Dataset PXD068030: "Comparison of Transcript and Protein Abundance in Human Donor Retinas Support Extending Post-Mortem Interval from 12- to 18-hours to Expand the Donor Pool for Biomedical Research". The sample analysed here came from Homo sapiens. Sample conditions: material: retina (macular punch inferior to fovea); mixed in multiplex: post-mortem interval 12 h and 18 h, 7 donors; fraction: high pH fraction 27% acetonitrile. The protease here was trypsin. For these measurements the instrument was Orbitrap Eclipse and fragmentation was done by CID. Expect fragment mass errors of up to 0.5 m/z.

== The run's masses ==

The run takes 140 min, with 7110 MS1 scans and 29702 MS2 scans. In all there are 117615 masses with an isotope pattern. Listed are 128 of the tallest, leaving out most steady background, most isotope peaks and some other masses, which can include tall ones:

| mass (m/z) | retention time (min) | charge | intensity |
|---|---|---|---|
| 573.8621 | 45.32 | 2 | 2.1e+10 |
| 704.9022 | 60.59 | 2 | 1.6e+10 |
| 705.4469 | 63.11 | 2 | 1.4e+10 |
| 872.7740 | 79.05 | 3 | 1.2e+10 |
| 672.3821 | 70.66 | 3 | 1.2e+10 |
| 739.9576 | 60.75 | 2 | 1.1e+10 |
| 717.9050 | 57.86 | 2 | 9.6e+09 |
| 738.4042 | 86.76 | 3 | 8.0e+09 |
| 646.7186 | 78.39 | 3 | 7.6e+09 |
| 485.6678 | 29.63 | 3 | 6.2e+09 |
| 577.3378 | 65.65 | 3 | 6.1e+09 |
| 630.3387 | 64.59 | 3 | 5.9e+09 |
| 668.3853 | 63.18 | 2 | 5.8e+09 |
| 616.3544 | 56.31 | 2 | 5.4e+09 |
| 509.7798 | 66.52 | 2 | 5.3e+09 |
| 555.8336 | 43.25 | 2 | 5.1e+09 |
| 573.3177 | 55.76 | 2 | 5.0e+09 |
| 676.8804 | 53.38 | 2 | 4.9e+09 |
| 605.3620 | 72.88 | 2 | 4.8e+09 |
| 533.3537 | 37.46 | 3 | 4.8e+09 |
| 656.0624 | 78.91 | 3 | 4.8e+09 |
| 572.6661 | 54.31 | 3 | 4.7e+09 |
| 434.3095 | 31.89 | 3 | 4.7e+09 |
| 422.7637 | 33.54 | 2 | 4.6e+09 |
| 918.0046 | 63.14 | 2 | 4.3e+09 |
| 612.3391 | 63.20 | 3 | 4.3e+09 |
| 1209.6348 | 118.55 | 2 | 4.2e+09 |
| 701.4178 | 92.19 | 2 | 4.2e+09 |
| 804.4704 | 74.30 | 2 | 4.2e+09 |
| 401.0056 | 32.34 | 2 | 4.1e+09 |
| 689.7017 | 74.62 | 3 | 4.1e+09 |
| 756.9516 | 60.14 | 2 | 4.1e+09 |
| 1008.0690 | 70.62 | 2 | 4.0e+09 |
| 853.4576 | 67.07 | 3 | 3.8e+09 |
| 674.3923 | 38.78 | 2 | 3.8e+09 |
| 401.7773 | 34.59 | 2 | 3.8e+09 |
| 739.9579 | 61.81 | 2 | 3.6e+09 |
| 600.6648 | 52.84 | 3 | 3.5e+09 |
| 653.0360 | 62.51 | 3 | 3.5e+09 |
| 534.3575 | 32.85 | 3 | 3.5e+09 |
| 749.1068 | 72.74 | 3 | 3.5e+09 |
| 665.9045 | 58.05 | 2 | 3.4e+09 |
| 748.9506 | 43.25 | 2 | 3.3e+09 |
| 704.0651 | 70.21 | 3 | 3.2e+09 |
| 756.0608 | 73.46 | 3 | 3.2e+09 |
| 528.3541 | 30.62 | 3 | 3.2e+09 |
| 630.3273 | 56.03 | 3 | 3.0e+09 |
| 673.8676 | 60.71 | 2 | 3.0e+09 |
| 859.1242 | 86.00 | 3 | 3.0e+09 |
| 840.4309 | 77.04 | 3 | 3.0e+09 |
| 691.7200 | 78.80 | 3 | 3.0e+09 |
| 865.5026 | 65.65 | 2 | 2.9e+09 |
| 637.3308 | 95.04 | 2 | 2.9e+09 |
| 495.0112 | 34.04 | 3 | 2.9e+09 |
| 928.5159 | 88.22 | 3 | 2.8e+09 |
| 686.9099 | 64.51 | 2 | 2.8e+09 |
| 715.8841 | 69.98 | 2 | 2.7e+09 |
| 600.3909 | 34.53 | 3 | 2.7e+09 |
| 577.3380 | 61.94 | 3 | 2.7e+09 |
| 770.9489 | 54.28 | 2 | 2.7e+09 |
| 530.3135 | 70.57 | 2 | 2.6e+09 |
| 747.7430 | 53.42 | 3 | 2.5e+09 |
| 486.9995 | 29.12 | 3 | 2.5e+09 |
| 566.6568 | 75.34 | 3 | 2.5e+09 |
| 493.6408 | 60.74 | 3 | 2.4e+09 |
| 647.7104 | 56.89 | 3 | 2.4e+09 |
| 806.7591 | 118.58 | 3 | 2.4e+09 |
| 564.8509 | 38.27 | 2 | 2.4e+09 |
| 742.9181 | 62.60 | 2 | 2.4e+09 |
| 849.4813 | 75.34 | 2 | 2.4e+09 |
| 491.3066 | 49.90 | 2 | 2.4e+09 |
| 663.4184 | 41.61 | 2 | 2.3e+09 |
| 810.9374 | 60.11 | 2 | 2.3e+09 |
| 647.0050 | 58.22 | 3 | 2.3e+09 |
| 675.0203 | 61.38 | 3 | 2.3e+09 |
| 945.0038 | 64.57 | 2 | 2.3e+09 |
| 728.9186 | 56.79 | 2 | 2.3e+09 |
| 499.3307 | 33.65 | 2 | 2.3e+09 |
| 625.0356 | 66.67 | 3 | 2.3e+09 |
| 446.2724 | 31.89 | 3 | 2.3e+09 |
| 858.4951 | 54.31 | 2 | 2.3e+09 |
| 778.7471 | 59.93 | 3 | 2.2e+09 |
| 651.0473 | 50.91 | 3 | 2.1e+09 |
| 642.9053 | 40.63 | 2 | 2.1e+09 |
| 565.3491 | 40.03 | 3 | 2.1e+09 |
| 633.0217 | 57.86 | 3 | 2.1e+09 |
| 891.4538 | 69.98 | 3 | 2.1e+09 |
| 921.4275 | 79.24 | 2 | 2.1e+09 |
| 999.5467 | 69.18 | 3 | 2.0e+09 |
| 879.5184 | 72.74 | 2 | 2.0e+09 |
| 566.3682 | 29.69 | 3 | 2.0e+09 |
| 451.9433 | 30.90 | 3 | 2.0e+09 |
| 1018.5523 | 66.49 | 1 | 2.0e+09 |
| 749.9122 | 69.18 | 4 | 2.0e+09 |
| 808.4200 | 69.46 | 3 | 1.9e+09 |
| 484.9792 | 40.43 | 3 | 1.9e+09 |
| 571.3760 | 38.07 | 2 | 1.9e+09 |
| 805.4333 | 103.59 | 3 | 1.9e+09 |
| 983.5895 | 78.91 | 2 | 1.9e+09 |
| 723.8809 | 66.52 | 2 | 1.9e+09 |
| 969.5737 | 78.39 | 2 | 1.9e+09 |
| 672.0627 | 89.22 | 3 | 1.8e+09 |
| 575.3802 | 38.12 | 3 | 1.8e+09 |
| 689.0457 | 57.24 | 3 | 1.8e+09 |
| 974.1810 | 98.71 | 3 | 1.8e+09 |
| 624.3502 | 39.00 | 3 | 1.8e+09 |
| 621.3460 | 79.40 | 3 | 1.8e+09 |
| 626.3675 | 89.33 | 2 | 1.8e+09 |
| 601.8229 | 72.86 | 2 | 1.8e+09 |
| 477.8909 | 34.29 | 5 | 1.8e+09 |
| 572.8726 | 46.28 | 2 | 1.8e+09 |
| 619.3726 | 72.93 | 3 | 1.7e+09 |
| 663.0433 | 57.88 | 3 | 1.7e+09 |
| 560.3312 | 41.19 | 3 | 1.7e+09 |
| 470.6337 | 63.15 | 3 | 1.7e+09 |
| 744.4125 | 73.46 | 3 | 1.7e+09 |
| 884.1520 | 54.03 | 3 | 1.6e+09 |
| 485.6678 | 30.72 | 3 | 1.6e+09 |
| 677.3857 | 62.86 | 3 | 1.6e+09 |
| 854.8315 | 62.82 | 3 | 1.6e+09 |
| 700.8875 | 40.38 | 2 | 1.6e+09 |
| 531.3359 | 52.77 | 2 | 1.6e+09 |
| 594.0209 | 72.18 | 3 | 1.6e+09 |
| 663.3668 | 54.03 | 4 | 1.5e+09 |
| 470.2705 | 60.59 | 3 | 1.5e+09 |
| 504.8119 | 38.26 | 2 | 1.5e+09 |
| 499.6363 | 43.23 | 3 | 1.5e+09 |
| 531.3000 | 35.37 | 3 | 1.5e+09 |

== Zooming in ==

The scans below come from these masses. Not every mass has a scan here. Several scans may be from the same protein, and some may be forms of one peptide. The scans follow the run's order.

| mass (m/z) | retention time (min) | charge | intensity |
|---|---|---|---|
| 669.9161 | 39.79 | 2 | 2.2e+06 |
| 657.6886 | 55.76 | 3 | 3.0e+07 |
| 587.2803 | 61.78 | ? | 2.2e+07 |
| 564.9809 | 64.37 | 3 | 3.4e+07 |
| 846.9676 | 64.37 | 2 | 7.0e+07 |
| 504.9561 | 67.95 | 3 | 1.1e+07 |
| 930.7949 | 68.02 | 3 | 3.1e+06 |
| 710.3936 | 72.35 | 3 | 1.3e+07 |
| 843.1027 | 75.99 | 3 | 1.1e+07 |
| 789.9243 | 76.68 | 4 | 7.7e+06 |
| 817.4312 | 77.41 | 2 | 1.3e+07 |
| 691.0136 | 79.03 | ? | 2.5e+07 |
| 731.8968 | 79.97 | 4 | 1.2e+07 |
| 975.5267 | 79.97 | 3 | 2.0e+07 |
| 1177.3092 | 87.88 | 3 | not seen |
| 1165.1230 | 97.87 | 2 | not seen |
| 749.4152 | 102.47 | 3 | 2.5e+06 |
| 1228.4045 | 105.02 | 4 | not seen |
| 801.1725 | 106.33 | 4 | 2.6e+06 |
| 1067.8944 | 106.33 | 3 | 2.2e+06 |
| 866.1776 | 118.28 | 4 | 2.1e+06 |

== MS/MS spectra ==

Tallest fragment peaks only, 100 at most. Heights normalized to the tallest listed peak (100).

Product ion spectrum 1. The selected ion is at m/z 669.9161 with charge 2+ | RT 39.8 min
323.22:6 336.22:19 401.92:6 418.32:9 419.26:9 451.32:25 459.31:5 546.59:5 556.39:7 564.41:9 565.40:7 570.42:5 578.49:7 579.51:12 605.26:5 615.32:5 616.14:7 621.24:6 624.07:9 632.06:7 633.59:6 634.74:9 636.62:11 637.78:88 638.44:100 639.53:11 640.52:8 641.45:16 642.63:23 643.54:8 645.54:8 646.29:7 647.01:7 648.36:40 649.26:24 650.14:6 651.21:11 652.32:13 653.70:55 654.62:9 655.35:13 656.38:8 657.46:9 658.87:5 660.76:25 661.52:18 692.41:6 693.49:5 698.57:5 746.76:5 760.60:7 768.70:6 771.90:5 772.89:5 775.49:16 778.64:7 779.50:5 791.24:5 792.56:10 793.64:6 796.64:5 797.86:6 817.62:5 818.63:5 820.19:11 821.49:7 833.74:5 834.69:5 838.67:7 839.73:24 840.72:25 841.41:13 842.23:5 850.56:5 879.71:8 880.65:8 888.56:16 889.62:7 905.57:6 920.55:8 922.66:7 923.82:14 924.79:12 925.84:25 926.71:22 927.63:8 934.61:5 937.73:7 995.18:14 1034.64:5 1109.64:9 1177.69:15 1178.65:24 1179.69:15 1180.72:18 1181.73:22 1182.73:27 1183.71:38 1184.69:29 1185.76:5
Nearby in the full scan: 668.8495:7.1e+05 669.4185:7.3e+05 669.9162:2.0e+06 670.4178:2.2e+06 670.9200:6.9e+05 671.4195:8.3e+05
Peaks accounted for:
mz,ion
451.32,y1 +K(+304.21)
579.51,y2 +Q
692.41,y3 +I
459.31,b2 +(+304.21)-GP
760.60,b5 +STI
888.56,b6 +Q
775.49,y4-H2O
660.76,p-H2O 2+
889.62,b6 M+1
Peptide call: (+304.21)-GPSTIQK(+304.21) (leaning)
From: Transcription elongation factor SPT6 (SUPT6H, Q7KZ85), if the peptide is right

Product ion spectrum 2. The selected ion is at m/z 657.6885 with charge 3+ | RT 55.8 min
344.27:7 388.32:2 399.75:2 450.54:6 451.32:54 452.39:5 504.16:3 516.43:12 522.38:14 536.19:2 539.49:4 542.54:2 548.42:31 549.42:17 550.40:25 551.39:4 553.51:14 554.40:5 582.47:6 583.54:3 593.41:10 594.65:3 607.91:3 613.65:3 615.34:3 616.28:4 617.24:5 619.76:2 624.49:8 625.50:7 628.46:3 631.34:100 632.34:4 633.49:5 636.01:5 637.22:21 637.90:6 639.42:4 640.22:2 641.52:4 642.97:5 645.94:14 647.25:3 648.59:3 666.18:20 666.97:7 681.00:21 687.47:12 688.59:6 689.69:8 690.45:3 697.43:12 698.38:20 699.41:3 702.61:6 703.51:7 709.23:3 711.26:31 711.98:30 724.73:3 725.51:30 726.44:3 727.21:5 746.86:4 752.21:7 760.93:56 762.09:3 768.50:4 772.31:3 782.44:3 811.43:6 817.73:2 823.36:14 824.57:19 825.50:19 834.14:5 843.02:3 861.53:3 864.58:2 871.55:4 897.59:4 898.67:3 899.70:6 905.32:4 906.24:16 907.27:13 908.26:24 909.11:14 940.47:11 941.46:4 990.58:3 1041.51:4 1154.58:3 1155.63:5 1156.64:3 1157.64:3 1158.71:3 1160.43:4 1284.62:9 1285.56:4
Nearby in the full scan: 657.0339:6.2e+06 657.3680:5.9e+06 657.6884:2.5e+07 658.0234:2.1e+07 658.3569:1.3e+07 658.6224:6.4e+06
Peaks accounted for:
mz,ion
451.32,y1 +K(+304.21)
550.40,y2 +V
687.47,y3 +H
516.43,y6 2+ +TNE
637.22,y8 2+ +LE
698.38,b3 +(+304.21)-MFD
811.43,b4 +L
940.47,b5 +E
1041.51,b6 +T
1155.63,b7 +N
1284.62,b8 +E
711.26,b9 2+ +H
760.93,b10 2+ +V
452.39,y1 M+1
551.39,y2 M+1
688.59,y3 M+1
699.41,b3 M+1
941.46,b5 M+1
1156.64,b7 M+1
1285.56,b8 M+1
Peptide call: (+304.21)-MFDLETNEHVK(+304.21) (confident)
From: A-type potassium channel modulatory protein DPP6 (DPP6, P42658)

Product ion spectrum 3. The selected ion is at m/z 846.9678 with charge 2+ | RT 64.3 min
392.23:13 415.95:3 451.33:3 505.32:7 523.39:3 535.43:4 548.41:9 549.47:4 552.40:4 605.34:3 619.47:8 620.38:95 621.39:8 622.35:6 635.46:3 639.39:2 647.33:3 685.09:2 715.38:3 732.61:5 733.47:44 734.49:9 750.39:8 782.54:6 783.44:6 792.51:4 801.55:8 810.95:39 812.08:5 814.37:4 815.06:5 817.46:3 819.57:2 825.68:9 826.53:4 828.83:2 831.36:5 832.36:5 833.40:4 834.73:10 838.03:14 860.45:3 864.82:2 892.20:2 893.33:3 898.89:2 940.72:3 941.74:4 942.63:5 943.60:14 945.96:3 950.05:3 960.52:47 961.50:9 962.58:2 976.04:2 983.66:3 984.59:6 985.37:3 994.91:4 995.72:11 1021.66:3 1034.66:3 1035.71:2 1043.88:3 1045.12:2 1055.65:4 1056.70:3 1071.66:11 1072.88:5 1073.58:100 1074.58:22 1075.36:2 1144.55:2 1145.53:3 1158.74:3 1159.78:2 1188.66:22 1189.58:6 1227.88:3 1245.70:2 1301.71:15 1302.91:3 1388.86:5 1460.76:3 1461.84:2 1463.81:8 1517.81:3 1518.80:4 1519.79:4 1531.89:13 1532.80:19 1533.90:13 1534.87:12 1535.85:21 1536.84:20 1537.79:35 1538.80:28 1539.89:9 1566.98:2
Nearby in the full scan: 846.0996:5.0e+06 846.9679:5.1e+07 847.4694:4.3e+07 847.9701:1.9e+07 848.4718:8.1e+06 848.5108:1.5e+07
Peaks accounted for:
mz,ion
535.43,y4
622.35,y5 +S
750.39,y6 +Q
960.52,y8 +PI
1073.58,y9 +L
1188.66,y10 +D
1301.71,y11 +I
392.23,b1 +(+304.21)-S
505.32,b2 +I
620.38,b3 +D
733.47,b4 +L
943.60,b6 +PI
1071.66,b7 +Q
1158.74,b8 +S
1245.70,b9 +S
1518.80,b11 +LC(+57.02)
605.34,y5-NH3
1055.65,y9-H2O
715.38,b4-H2O
838.03,p-H2O 2+
621.39,b3 M+1
734.49,b4 M+1
961.50,y8 M+1
1056.70,y9-H2O M+1
1074.58,y9 M+1
1159.78,b8 M+1
1189.58,y10 M+1
1302.91,y11 M+1
1519.79,b11 M+1
Peptide call: (+304.21)-SIDLPIQSSLC(+57.02)R (confident)
From: Heat shock 70 kDa protein 4L (HSPA4L, O95757)

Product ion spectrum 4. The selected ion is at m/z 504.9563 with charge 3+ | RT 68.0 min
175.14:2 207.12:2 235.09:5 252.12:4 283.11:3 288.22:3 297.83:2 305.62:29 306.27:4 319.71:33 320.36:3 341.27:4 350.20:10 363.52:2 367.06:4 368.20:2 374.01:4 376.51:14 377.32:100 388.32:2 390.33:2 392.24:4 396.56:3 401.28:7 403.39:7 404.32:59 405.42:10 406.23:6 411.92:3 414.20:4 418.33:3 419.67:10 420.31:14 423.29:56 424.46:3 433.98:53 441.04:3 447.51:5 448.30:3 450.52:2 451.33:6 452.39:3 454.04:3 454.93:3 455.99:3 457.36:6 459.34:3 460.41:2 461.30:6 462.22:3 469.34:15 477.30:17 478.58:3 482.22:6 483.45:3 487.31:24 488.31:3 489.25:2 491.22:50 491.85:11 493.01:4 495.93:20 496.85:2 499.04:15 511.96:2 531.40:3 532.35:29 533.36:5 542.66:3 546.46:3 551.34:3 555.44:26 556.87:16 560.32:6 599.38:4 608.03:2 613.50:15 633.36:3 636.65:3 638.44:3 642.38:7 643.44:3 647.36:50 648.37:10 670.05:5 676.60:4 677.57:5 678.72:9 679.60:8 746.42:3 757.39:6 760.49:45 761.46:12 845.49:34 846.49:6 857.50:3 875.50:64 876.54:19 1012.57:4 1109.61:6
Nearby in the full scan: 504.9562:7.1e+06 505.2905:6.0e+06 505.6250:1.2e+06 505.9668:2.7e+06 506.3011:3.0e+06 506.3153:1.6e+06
Peaks accounted for:
mz,ion
175.14,y1 +R
288.22,y2 +L
401.28,y3 +L
532.35,y4 +M
647.36,y5 +D
760.49,y6 +L
875.50,y7 +D
1012.57,y8 +H
1109.61,y9 +P
555.44,y9 2+
404.32,b1 +(+304.21)-V
638.44,b3 +PH
319.71,b3 2+
377.32,b4 2+ +D
433.98,b5 2+ +L
491.22,b6 2+ +D
556.87,b7 2+ +M
613.50,b8 2+ +L
499.04,p-H2O 3+
405.42,b1 M+1
533.36,y4 M+1
648.37,y5 M+1
761.46,y6 M+1
876.54,y7 M+1
Peptide call: (+304.21)-VPHDLDMLLR (confident)
From: Phospholipid transfer protein (PLTP, P55058)

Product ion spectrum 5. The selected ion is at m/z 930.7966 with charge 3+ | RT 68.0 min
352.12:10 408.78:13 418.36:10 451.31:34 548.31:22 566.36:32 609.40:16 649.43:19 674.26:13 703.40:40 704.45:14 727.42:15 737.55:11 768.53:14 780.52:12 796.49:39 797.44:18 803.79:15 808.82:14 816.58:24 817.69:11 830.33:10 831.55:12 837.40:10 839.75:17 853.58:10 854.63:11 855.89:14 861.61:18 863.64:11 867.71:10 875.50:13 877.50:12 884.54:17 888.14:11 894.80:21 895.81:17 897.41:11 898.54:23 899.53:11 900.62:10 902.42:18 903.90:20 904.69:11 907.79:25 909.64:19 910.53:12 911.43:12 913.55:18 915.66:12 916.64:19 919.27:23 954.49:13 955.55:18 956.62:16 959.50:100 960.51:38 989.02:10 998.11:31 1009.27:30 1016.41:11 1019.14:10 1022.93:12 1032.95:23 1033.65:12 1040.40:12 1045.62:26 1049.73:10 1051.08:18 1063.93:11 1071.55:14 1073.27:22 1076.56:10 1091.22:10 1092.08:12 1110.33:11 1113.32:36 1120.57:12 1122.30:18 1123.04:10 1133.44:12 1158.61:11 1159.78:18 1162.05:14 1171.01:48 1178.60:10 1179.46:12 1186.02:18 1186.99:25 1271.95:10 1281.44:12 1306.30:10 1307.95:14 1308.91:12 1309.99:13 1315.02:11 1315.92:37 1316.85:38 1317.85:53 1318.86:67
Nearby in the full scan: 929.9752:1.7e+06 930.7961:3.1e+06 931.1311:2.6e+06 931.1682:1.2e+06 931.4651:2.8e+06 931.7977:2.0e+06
Peaks accounted for:
mz,ion
451.31,y1 +K(+304.21)
566.36,y2 +D
703.40,y3 +H
816.58,y4 +L
1045.62,y6 +ND
1158.61,y7 +I
916.64,y13 2+
998.11,y14 2+ +Y
1071.55,y15 2+ +F
1186.99,y17 2+ +C(+57.02)A
418.36,b1 +(+304.21)-L
649.43,b3 +C(+57.02)A
796.49,b4 +F
959.50,b5 +Y
1113.32,b16 2+
1171.01,b17 2+ +D
548.31,y2-H2O
913.55,y5-H2O
704.45,y3 M+1
797.44,b4 M+1
817.69,y4 M+1
960.51,b5 M+1
Peptide call: (+304.21)-LC(+57.02)AFYPGC(+57.02)TEEINDLHDK(+304.21) (confident)
From: WD repeat-containing protein 17 (WDR17, Q8IZU2)

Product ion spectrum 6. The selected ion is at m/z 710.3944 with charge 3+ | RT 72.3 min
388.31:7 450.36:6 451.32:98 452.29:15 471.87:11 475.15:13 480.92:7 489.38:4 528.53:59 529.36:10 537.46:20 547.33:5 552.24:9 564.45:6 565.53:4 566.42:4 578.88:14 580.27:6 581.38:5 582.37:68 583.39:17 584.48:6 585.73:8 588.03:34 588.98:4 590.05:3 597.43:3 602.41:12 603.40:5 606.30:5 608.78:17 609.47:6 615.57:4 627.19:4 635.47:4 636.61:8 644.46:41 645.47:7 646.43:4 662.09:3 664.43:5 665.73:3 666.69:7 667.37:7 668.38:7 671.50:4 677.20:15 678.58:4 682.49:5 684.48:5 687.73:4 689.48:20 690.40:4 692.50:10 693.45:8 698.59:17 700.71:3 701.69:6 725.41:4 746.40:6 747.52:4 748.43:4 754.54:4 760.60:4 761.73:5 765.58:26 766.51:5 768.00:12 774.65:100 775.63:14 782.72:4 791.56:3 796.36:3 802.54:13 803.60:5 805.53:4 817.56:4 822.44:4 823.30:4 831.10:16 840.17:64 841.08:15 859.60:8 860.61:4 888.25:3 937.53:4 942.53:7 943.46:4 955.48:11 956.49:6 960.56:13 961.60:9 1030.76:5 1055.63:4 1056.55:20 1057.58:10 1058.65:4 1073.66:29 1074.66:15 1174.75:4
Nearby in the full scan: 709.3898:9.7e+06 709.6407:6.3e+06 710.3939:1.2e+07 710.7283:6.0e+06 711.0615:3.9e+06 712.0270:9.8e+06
Peaks accounted for:
mz,ion
451.32,y1 +K(+304.21)
582.37,y2 +M
955.48,y5 +DEE
1056.55,y6 +T
489.38,b2 +(+304.21)-PS
602.41,b3 +L
689.48,b4 +S
802.54,b5 +L
859.60,b6 +G
960.56,b7 +T
1073.66,b8 +I
537.46,b8 2+
1174.75,b9 +T
588.03,b9 2+
774.65,b12 2+ +DEE
840.17,b13 2+ +M
822.44,y4-H2O
471.87,b7-H2O 2+
528.53,b8-H2O 2+
578.88,b9-H2O 2+
765.58,b12-H2O 2+
831.10,b13-H2O 2+
452.29,y1 M+1
583.39,y2 M+1
603.40,b3 M+1
690.40,b4 M+1
803.60,b5 M+1
860.61,b6 M+1
956.49,y5 M+1
961.60,b7 M+1
1057.58,y6 M+1
1074.66,b8 M+1
Peptide call: (+304.21)-PSLSLGTITDEEMK(+304.21) (confident)
From: Nuclear mitotic apparatus protein 1 (NUMA1, Q14980)

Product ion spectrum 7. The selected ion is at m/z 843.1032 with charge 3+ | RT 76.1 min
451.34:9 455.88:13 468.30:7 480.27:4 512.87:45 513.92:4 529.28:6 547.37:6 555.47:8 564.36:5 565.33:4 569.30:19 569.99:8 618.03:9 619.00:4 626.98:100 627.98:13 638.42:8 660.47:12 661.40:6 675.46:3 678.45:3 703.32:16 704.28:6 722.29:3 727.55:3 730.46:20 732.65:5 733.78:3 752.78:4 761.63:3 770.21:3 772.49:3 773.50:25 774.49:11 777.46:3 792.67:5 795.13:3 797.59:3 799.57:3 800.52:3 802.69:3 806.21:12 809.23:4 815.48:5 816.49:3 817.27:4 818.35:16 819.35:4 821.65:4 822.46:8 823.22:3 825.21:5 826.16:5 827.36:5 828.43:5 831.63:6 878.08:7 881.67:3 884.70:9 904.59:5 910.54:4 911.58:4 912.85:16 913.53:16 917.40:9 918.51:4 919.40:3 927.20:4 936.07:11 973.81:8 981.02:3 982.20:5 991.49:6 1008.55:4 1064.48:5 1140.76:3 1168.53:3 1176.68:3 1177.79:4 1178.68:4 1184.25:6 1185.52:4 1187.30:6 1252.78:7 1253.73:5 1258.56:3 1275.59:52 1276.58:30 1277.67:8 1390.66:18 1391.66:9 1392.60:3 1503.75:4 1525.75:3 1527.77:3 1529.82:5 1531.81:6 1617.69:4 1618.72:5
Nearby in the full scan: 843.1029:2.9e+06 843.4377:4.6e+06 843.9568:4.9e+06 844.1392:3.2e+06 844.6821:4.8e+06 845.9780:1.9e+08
Peaks accounted for:
mz,ion
529.28,y4
703.32,y6 +SS
818.35,y7 +D
917.40,y8 +V
1064.48,y9 +F
1275.59,y11 +PN
638.42,y11 2+
1390.66,y12 +D
1503.75,y13 +I
1617.69,y14 +N
878.08,y15 2+ +H
547.37,b2 +(+304.21)-IE
660.47,b3 +L
773.50,b4 +L
910.54,b5 +H
455.88,b5 2+
512.87,b6 2+ +N
569.30,b7 2+ +I
1252.78,b8 +D
626.98,b8 2+
675.46,b9 2+ +P
806.21,b11 2+ +NF
912.85,b13 2+ +VD
661.40,b3 M+1
704.28,y6 M+1
774.49,b4 M+1
819.35,y7 M+1
918.51,y8 M+1
1253.73,b8 M+1
1276.58,y11 M+1
1391.66,y12 M+1
1618.72,y14 M+1
Peptide call: (+304.21)-IELLHNIDPNFVDSSPC(+57.02)PR (confident)
From: Arylsulfatase B (ARSB, P15848)

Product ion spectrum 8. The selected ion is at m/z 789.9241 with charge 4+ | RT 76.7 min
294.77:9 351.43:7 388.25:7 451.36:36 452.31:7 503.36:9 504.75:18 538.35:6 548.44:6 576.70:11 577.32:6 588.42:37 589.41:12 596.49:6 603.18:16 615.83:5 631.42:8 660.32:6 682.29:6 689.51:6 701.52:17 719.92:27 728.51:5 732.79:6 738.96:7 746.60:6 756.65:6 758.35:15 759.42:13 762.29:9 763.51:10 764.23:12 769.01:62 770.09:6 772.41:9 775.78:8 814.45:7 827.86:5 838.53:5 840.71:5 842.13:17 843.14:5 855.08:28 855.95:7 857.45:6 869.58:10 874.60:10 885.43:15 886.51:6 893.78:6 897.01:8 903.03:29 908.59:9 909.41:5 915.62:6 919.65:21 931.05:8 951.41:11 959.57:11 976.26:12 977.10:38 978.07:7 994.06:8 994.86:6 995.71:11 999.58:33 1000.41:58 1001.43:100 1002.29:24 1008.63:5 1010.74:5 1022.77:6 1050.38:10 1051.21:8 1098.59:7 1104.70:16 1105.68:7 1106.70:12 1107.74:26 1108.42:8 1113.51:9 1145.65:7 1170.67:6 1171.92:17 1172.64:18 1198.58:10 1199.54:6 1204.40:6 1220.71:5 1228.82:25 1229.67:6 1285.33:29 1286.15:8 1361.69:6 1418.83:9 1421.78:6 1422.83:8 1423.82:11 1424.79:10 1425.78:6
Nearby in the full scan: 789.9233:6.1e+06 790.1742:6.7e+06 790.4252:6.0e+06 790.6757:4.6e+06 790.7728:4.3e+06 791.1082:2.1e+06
Peaks accounted for:
mz,ion
451.36,y1 +K(+304.21)
588.42,y2 +H
294.77,y2 2+
701.52,y3 +L
603.18,y7 2+
1022.77,y11 2+
719.92,y12 3+ +I
758.35,y13 3+ +D
885.43,b6
1000.41,b7 +D
1113.51,b8 +I
855.08,b10 2+ +YK(+304.21)
919.65,b11 2+ +E
977.10,b12 2+ +D
1107.74,b14 2+ +FN
1285.33,b17 2+ +ELL
1098.59,b14-H2O 2+
857.45,a6
1228.82,b16 2+ or y15-H2O 2+
452.31,y1 M+1
589.41,y2 M+1
886.51,b6 M+1
Peptide call: (+304.21)-GASYSDDIYK(+304.21)EDFNELLHK(+304.21) (confident)
From: WD repeat-containing protein 17 (WDR17, Q8IZU2)

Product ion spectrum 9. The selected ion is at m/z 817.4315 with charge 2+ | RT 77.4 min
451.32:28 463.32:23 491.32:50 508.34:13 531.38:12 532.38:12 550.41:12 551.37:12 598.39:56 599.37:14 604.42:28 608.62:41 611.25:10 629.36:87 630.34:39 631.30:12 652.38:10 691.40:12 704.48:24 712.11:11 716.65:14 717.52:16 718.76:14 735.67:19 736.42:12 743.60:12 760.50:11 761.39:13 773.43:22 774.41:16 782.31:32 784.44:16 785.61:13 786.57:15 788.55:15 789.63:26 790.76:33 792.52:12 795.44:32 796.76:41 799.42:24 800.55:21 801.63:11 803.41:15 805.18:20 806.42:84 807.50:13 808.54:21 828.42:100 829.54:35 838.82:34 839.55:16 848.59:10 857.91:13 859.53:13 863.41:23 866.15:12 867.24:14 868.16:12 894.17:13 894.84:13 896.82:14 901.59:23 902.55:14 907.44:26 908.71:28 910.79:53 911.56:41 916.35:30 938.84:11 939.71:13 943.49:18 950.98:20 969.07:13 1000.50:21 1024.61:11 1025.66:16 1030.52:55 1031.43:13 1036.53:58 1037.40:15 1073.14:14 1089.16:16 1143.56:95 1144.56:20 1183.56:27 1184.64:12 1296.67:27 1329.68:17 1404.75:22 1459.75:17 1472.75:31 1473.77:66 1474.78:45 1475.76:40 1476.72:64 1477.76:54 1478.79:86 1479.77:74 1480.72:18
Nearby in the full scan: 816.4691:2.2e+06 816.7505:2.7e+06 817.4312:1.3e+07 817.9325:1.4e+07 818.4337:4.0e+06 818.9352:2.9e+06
Peaks accounted for:
mz,ion
451.32,y3 +IYR
598.39,y4 +F
828.42,y6 +TE
943.49,y7 +D
1030.52,y8 +S
1143.56,y9 +I
491.32,b1 +(+304.21)-W
604.42,b2 +I
691.40,b3 +S
806.42,b4 +D
907.44,b5 +T
1036.53,b6 +E
1183.56,b7 +F
1296.67,b8 +I
1459.75,b9 +Y
463.32,a1
808.54,p-H2O 2+
599.37,y4 M+1
807.50,b4 M+1
829.54,y6 M+1
1031.43,y8 M+1
1037.40,b6 M+1
1144.56,y9 M+1
1184.64,b7 M+1
Peptide call: (+304.21)-WISDTEFIYR (confident)
From: A-type potassium channel modulatory protein DPP6 (DPP6, P42658)

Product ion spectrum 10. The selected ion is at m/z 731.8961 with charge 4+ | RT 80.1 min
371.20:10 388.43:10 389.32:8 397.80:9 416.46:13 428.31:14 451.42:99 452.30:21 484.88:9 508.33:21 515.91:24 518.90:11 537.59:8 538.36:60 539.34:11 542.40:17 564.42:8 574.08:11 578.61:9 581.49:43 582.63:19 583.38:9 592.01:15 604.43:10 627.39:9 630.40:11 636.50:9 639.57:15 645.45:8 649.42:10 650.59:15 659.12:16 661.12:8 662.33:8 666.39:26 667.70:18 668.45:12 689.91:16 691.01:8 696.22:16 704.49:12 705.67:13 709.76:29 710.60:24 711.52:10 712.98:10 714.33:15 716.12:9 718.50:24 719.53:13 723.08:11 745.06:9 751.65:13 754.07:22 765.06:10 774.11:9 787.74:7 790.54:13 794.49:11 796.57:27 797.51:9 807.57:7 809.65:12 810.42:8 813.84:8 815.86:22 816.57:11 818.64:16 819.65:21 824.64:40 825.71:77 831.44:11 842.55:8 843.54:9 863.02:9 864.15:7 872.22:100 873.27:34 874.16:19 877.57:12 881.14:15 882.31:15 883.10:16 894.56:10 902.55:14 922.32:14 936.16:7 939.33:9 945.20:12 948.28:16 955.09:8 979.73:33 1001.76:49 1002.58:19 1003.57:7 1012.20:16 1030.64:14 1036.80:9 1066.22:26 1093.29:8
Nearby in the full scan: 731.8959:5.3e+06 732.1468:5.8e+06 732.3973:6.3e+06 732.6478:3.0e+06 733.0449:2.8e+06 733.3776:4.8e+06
Peaks accounted for:
mz,ion
451.42,y1 +K(+304.21)
538.36,y2 +S
666.39,y3 +Q
794.49,y4 +Q
1036.80,y6 +LE
754.07,y10 2+
818.64,y11 2+ +E
948.28,y13 2+ +MQ
1012.20,y14 2+ +Q
604.43,b3 +(+304.21)-DAL
718.50,b4 +N
831.44,b5 +L
902.55,b6 +A
1030.64,b7 +Q
581.49,b8 2+ +M
774.11,b11 2+ +QEQ
824.64,b12 2+ +T
881.14,b13 2+ +L
945.20,b14 2+ +Q
1001.76,b15 2+ +L
1066.22,b16 2+ +E
872.22,b13-H2O 2+
936.16,b14-H2O 2+
452.30,y1 M+1
539.34,y2 M+1
719.53,b4 M+1
Peptide call: (+304.21)-DALNLAQMQEQTLQLEQQSK(+304.21) (confident)
From: ATPase family AAA domain-containing protein 3A (ATAD3A, Q9NVI7) (or a close relative)

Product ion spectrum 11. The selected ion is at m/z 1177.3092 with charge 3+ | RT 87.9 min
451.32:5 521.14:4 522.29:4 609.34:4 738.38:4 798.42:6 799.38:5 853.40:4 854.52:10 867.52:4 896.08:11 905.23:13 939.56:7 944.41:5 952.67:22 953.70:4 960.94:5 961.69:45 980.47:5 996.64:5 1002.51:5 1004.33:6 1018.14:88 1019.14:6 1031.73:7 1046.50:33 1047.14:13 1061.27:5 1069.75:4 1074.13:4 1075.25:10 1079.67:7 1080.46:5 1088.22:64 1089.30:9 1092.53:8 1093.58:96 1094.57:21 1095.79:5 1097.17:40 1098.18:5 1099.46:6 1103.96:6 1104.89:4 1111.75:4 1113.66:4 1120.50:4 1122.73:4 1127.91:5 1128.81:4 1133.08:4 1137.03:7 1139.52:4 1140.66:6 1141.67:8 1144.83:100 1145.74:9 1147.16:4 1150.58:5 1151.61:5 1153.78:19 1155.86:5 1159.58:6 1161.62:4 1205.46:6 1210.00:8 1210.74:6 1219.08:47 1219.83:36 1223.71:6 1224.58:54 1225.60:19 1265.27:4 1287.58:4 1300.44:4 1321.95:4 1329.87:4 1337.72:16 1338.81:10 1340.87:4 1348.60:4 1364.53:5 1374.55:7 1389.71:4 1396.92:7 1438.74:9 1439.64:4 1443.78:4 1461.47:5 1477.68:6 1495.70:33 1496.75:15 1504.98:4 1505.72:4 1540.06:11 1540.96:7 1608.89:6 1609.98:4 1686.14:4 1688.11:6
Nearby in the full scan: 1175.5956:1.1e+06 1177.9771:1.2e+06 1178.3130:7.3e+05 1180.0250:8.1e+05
Peaks accounted for:
mz,ion
451.32,y1 +K(+304.21)
609.34,y3 +SA
738.38,y4 +E
867.52,y5 +E
996.64,y6 +E
1093.58,y7 +P
1224.58,y8 +M
1337.72,y9 +I
1438.74,y10 +T
1495.70,y11 +G
1608.89,y12 +L
1079.67,b4
1321.95,b6 +IE
854.52,b9 2+ +EQE
905.23,b10 2+ +T
961.69,b11 2+ +L
1018.14,b12 2+ +L
1046.50,b13 2+ +G
1097.17,b14 2+ +T
1153.78,b15 2+ +I
1219.08,b16 2+ +M
1396.92,b19 2+ +PEE
1504.98,b21 2+ +ES
1540.06,b22 2+ +A
896.08,b10-H2O 2+
952.67,b11-H2O 2+
1088.22,b14-H2O 2+
1144.83,b15-H2O 2+
1094.57,y7 M+1
1225.60,y8 M+1
1338.81,y9 M+1
1439.64,y10 M+1
1496.75,y11 M+1
1609.98,y12 M+1
Peptide call: (+304.21)-LK(+304.21)NDIEEQETLLGTIMPEEESAK(+304.21) (confident)
From: DNA repair protein RAD50 (RAD50, Q92878)

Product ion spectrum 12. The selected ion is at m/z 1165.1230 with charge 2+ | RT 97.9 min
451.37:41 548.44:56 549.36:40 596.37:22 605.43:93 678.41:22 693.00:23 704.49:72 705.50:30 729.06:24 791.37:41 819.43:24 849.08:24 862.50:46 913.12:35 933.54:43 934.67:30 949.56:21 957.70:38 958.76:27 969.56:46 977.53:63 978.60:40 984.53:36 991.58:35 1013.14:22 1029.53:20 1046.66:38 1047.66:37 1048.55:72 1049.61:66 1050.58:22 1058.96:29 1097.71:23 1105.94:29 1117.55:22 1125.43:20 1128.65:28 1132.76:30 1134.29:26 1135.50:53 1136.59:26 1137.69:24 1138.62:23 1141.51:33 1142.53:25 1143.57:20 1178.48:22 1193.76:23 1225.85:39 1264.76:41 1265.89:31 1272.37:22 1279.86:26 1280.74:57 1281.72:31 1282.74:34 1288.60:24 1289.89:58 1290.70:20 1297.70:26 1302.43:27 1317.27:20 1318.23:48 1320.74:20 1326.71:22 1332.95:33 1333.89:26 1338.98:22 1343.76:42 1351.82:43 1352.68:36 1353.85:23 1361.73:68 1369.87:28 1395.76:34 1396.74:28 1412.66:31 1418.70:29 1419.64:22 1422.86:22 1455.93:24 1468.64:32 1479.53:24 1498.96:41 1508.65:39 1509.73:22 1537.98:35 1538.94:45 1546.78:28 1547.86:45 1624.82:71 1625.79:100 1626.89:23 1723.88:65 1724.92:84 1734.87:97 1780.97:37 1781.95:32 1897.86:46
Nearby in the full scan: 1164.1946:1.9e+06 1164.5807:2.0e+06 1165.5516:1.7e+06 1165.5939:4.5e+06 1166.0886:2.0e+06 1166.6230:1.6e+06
Peaks accounted for:
mz,ion
451.37,y1 +K(+304.21)
548.44,y2 +P
605.43,y3 +G
704.49,y4 +V
819.43,y5 +D
933.54,y6 +N
1046.66,y7 +L
1193.76,y8 +F
1280.74,y9 +S
1351.82,y10 +A
1537.98,y11 +W
678.41,b3 +(+304.21)-EDE
791.37,b4 +L
977.53,b5 +W
1048.55,b6 +A
1135.50,b7 +S
1282.74,b8 +F
1395.76,b9 +L
1624.82,b11 +ND
1723.88,b12 +V
1780.97,b13 +G
1117.55,b7-H2O
949.56,a5
705.50,y4 M+1
934.67,y6 M+1
978.60,b5 M+1
1136.59,b7 M+1
1281.72,y9 M+1
1352.68,y10 M+1
1396.74,b9 M+1
1724.92,b12 M+1
1781.95,b13 M+1
Peptide call: (+304.21)-EDELWASFLNDVGPK(+304.21) picked at isotope +1 (confident)
From: Craniofacial development protein 1 (CFDP1, Q9UEE9)

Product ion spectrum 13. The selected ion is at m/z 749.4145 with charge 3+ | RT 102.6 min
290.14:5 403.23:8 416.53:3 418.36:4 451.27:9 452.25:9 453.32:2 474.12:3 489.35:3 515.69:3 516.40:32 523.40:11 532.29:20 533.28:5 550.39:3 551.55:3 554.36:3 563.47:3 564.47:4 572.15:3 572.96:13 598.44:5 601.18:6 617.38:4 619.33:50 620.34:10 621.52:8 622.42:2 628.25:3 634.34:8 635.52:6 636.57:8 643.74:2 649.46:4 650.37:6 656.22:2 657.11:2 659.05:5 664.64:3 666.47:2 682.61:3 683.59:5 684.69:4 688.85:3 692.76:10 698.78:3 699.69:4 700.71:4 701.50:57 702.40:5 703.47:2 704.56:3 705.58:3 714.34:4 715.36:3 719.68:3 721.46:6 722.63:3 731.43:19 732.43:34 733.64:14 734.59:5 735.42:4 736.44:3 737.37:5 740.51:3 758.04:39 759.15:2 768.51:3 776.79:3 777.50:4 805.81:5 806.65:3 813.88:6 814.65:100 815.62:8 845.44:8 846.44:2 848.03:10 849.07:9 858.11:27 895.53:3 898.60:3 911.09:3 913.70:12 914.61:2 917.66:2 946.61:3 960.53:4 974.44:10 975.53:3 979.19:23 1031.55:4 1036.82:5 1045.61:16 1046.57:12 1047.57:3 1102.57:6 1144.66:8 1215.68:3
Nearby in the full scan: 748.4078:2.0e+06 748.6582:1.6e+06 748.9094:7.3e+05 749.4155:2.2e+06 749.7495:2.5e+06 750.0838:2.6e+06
Peaks accounted for:
mz,ion
290.14,y2 +DR
403.23,y3 +L
532.29,y4 +E
619.33,y5 +S
732.43,y6 +I
845.44,y7 +L
974.44,y8 +E
1102.57,y9 +Q
1215.68,y10 +L
418.36,b1 +(+304.21)-L
489.35,b2 +A
617.38,b3 +Q
960.53,b6 +QSQ
1031.55,b7 +A
516.40,b7 2+
1144.66,b8 +L
572.96,b8 2+
701.50,b10 2+ +QE
758.04,b11 2+ +L
814.65,b12 2+ +I
858.11,b13 2+ +S
979.19,b15 2+ +EL
913.70,b14-H2O 2+
533.28,y4 M+1
620.34,y5 M+1
846.44,y7 M+1
975.53,y8 M+1
Peptide call: (+304.21)-LAQQSQALQELISELDR (confident)
From: E3 ubiquitin-protein ligase TRIM21 (TRIM21, P19474)

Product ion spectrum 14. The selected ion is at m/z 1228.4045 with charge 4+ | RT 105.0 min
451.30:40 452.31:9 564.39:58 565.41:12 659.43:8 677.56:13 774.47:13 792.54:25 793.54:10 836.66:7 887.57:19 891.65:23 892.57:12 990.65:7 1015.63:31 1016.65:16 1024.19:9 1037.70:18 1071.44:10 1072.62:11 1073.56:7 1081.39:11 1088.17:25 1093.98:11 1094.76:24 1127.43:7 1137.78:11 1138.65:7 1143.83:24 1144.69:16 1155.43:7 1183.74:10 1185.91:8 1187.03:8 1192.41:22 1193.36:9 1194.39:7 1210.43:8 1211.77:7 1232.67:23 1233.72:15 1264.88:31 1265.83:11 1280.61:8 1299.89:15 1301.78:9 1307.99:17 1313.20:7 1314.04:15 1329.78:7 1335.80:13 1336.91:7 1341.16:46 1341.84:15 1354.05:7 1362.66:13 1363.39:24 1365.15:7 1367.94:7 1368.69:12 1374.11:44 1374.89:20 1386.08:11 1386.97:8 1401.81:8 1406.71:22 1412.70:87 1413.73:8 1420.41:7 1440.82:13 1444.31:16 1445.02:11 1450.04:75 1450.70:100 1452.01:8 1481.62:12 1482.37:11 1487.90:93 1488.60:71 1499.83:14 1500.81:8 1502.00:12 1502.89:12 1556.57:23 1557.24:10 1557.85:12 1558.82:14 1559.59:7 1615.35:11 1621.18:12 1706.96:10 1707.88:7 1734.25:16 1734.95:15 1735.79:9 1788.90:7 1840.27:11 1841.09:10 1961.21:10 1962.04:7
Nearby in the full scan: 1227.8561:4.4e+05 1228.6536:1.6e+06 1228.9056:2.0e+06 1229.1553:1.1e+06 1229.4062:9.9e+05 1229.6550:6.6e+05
Peaks accounted for:
mz,ion
451.30,y1 +K(+304.21)
564.39,y2 +L
677.56,y3 +I
792.54,y4 +D
891.65,y5 +V
990.65,y6 +V
1557.85,y11
836.66,y12 2+ +N
1192.41,y18 2+
1362.66,y21 2+ +VEI
1840.27,y30 2+
1280.61,y31 3+ +C(+57.02)
659.43,b3 +(+304.21)-QIL
774.47,b4 +D
887.57,b5 +I
1015.63,b6 +Q
1072.62,b7 +G
1232.67,b8 +C(+57.02)
1329.78,b9 +P
1499.83,b11 +GL
1788.90,b13 +C(+57.02)E
1037.70,b16 2+ +GDL
1264.88,b20 2+
1450.04,b23 2+ +NQQ
1556.57,b25 2+ +NV
1961.21,b32 2+
1368.69,b10-H2O
1440.82,b23-H2O 2+
1301.78,a9
452.31,y1 M+1
565.41,y2 M+1
793.54,y4 M+1
892.57,y5 M+1
1016.65,b6 M+1
1073.56,b7 M+1
1233.72,b8 M+1
1500.81,b11 M+1
1558.82,y11 M+1
Peptide call: (+304.21)-QILDIQGC(+57.02)PGLC(+57.02)EGDLIVEINQQNVQNLSHTEVVDILK(+304.21) (confident)
From: Membrane-associated guanylate kinase, WW and PDZ domain-containing protein 2 (MAGI2, Q86UL8)

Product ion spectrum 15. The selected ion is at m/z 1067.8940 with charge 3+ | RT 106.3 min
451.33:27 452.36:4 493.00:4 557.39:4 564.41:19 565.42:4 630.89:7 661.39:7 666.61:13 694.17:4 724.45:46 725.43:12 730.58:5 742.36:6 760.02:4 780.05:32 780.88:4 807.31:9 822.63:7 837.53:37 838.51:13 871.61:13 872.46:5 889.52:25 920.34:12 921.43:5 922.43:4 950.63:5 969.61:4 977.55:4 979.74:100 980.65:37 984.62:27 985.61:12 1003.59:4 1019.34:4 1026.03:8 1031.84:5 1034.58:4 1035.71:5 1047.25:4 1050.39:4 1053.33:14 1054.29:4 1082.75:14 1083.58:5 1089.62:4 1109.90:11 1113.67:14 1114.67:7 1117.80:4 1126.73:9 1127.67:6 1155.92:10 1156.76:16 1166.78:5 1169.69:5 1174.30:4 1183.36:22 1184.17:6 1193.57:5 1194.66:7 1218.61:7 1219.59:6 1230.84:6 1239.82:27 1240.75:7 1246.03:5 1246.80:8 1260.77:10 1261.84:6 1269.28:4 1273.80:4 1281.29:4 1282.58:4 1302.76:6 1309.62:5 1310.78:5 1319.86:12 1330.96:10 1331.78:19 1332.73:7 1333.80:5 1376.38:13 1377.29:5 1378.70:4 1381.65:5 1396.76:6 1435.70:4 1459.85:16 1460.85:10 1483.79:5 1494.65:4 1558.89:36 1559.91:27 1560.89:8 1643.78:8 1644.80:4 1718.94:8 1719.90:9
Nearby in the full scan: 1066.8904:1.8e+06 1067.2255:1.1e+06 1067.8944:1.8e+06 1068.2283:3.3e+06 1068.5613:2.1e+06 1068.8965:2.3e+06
Peaks accounted for:
mz,ion
451.33,y1 +K(+304.21)
564.41,y2 +L
724.45,y3 +C(+57.02)
837.53,y4 +L
950.63,y5 +I
1194.66,y7 +ED
1309.62,y8 +D
1396.76,y9 +S
1483.79,y10 +S
742.36,y10 2+
1643.78,y11 +C(+57.02)
822.63,y11 2+
1109.90,y16 2+
661.39,b3 +(+304.21)-IQD
871.61,b5 +PL
984.62,b6 +I
1113.67,b7 +E
1260.77,b8 +F
1331.78,b9 +A
666.61,b9 2+
1459.85,b10 +Q
1558.89,b11 +V
780.05,b11 2+
1718.94,b12 +C(+57.02)
1126.73,b17 2+
1183.36,b18 2+ +I
1239.82,b19 2+ +L
1376.38,b21 2+ +C(+57.02)L
1378.70,y9-H2O
1319.86,b20 2+ or y20-H2O 2+
452.36,y1 M+1
565.42,y2 M+1
725.43,y3 M+1
838.51,y4 M+1
872.46,b5 M+1
985.61,b6 M+1
1114.67,b7 M+1
1261.84,b8 M+1
1332.73,b9 M+1
1460.85,b10 M+1
1559.91,b11 M+1
1644.80,y11 M+1
1719.90,b12 M+1
Peptide call: (+304.21)-IQDPLIEFAQVC(+57.02)SSDEDILC(+57.02)LK(+304.21) (confident)
From: Transcription elongation factor SPT6 (SUPT6H, Q7KZ85)

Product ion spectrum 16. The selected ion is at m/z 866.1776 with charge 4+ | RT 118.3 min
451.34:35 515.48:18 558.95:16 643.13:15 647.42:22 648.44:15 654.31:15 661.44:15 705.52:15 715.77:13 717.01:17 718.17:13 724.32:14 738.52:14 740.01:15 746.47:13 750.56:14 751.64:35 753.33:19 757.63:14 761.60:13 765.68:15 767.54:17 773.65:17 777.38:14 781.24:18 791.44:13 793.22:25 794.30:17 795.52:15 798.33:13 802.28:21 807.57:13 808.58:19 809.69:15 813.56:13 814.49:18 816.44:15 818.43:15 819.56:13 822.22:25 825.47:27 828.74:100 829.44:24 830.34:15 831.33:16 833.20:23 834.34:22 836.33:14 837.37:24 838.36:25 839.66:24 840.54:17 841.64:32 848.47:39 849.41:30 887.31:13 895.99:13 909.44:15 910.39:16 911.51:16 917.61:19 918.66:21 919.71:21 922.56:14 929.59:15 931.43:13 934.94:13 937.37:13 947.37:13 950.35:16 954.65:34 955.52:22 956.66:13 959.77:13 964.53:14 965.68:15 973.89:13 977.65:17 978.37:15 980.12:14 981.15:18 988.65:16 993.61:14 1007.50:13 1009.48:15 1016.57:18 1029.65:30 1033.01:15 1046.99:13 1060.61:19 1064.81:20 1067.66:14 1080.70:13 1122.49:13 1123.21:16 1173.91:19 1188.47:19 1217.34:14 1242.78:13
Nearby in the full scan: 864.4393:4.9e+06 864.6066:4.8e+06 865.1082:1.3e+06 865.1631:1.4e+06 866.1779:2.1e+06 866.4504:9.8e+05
Peaks accounted for:
mz,ion
724.32,y6
813.56,y15 2+
981.15,y18 2+ +TAY
1016.57,y19 2+ +A
1080.70,y20 2+ +Q
746.47,b4
1029.65,b7 +LAV
751.64,b11 2+
841.64,b5-H2O
954.65,b15 2+ or y8
Peptide call: (+304.21)-EIAQLAVSWQATAYASEDGVLTEAMMDTR (fairly confident)
From: ATPase family AAA domain-containing protein 3A (ATAD3A, Q9NVI7)

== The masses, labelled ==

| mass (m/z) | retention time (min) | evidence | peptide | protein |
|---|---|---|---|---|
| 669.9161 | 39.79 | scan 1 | (+304.21)-GPSTIQK(+304.21) (uncertain) | SUPT6H, if the peptide is right |
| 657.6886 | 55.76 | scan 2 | (+304.21)-MFDLETNEHVK(+304.21) | DPP6 |
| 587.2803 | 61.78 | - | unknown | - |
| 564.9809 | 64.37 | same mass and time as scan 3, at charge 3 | (+304.21)-SIDLPIQSSLC(+57.02)R | HSPA4L |
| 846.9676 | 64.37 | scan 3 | (+304.21)-SIDLPIQSSLC(+57.02)R | HSPA4L |
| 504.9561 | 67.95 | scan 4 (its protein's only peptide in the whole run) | (+304.21)-VPHDLDMLLR | PLTP (rests on one peptide) |
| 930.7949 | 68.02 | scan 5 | (+304.21)-LC(+57.02)AFYPGC(+57.02)TEEINDLHDK(+304.21) | WDR17 |
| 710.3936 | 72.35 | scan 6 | (+304.21)-PSLSLGTITDEEMK(+304.21) | NUMA1 |
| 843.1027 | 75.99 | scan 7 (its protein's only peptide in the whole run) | (+304.21)-IELLHNIDPNFVDSSPC(+57.02)PR | ARSB (rests on one peptide) |
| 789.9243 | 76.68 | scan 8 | (+304.21)-GASYSDDIYK(+304.21)EDFNELLHK(+304.21) | WDR17 |
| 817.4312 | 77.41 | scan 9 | (+304.21)-WISDTEFIYR | DPP6 |
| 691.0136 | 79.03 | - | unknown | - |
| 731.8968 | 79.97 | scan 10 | (+304.21)-DALNLAQMQEQTLQLEQQSK(+304.21) | ATAD3A (or a close relative) |
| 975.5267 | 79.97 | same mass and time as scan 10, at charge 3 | (+304.21)-DALNLAQMQEQTLQLEQQSK(+304.21) | ATAD3A (or a close relative) |
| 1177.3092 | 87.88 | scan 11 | (+304.21)-LK(+304.21)NDIEEQETLLGTIMPEEESAK(+304.21) | RAD50 |
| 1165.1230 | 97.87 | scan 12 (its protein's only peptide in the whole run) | (+304.21)-EDELWASFLNDVGPK(+304.21) picked at isotope +1 | CFDP1 (rests on one peptide) |
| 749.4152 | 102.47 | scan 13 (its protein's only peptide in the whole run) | (+304.21)-LAQQSQALQELISELDR | TRIM21 (rests on one peptide) |
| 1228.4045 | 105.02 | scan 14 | (+304.21)-QILDIQGC(+57.02)PGLC(+57.02)EGDLIVEINQQNVQNLSHTEVVDILK(+304.21) | MAGI2 |
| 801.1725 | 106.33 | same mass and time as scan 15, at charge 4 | (+304.21)-IQDPLIEFAQVC(+57.02)SSDEDILC(+57.02)LK(+304.21) | SUPT6H |
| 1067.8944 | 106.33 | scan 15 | (+304.21)-IQDPLIEFAQVC(+57.02)SSDEDILC(+57.02)LK(+304.21) | SUPT6H |
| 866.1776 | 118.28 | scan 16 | (+304.21)-EIAQLAVSWQATAYASEDGVLTEAMMDTR | ATAD3A |

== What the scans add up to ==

- Scans 2 and 9: 2 peptides of A-type potassium channel modulatory protein DPP6 (DPP6, P42658). These scans cover residues 150-159 and 573-583 of its 865 residues.
- Scans 5 and 8: 2 peptides of WD repeat-containing protein 17 (WDR17, Q8IZU2). These scans cover residues 927-945 and 1056-1073 of its 1322 residues.
- Scans 10 and 16: 2 peptides of ATPase family AAA domain-containing protein 3A (ATAD3A, Q9NVI7). These scans cover residues 73-92 and 529-557 of its 586 residues. 1 of the peptides could also come from a close relative.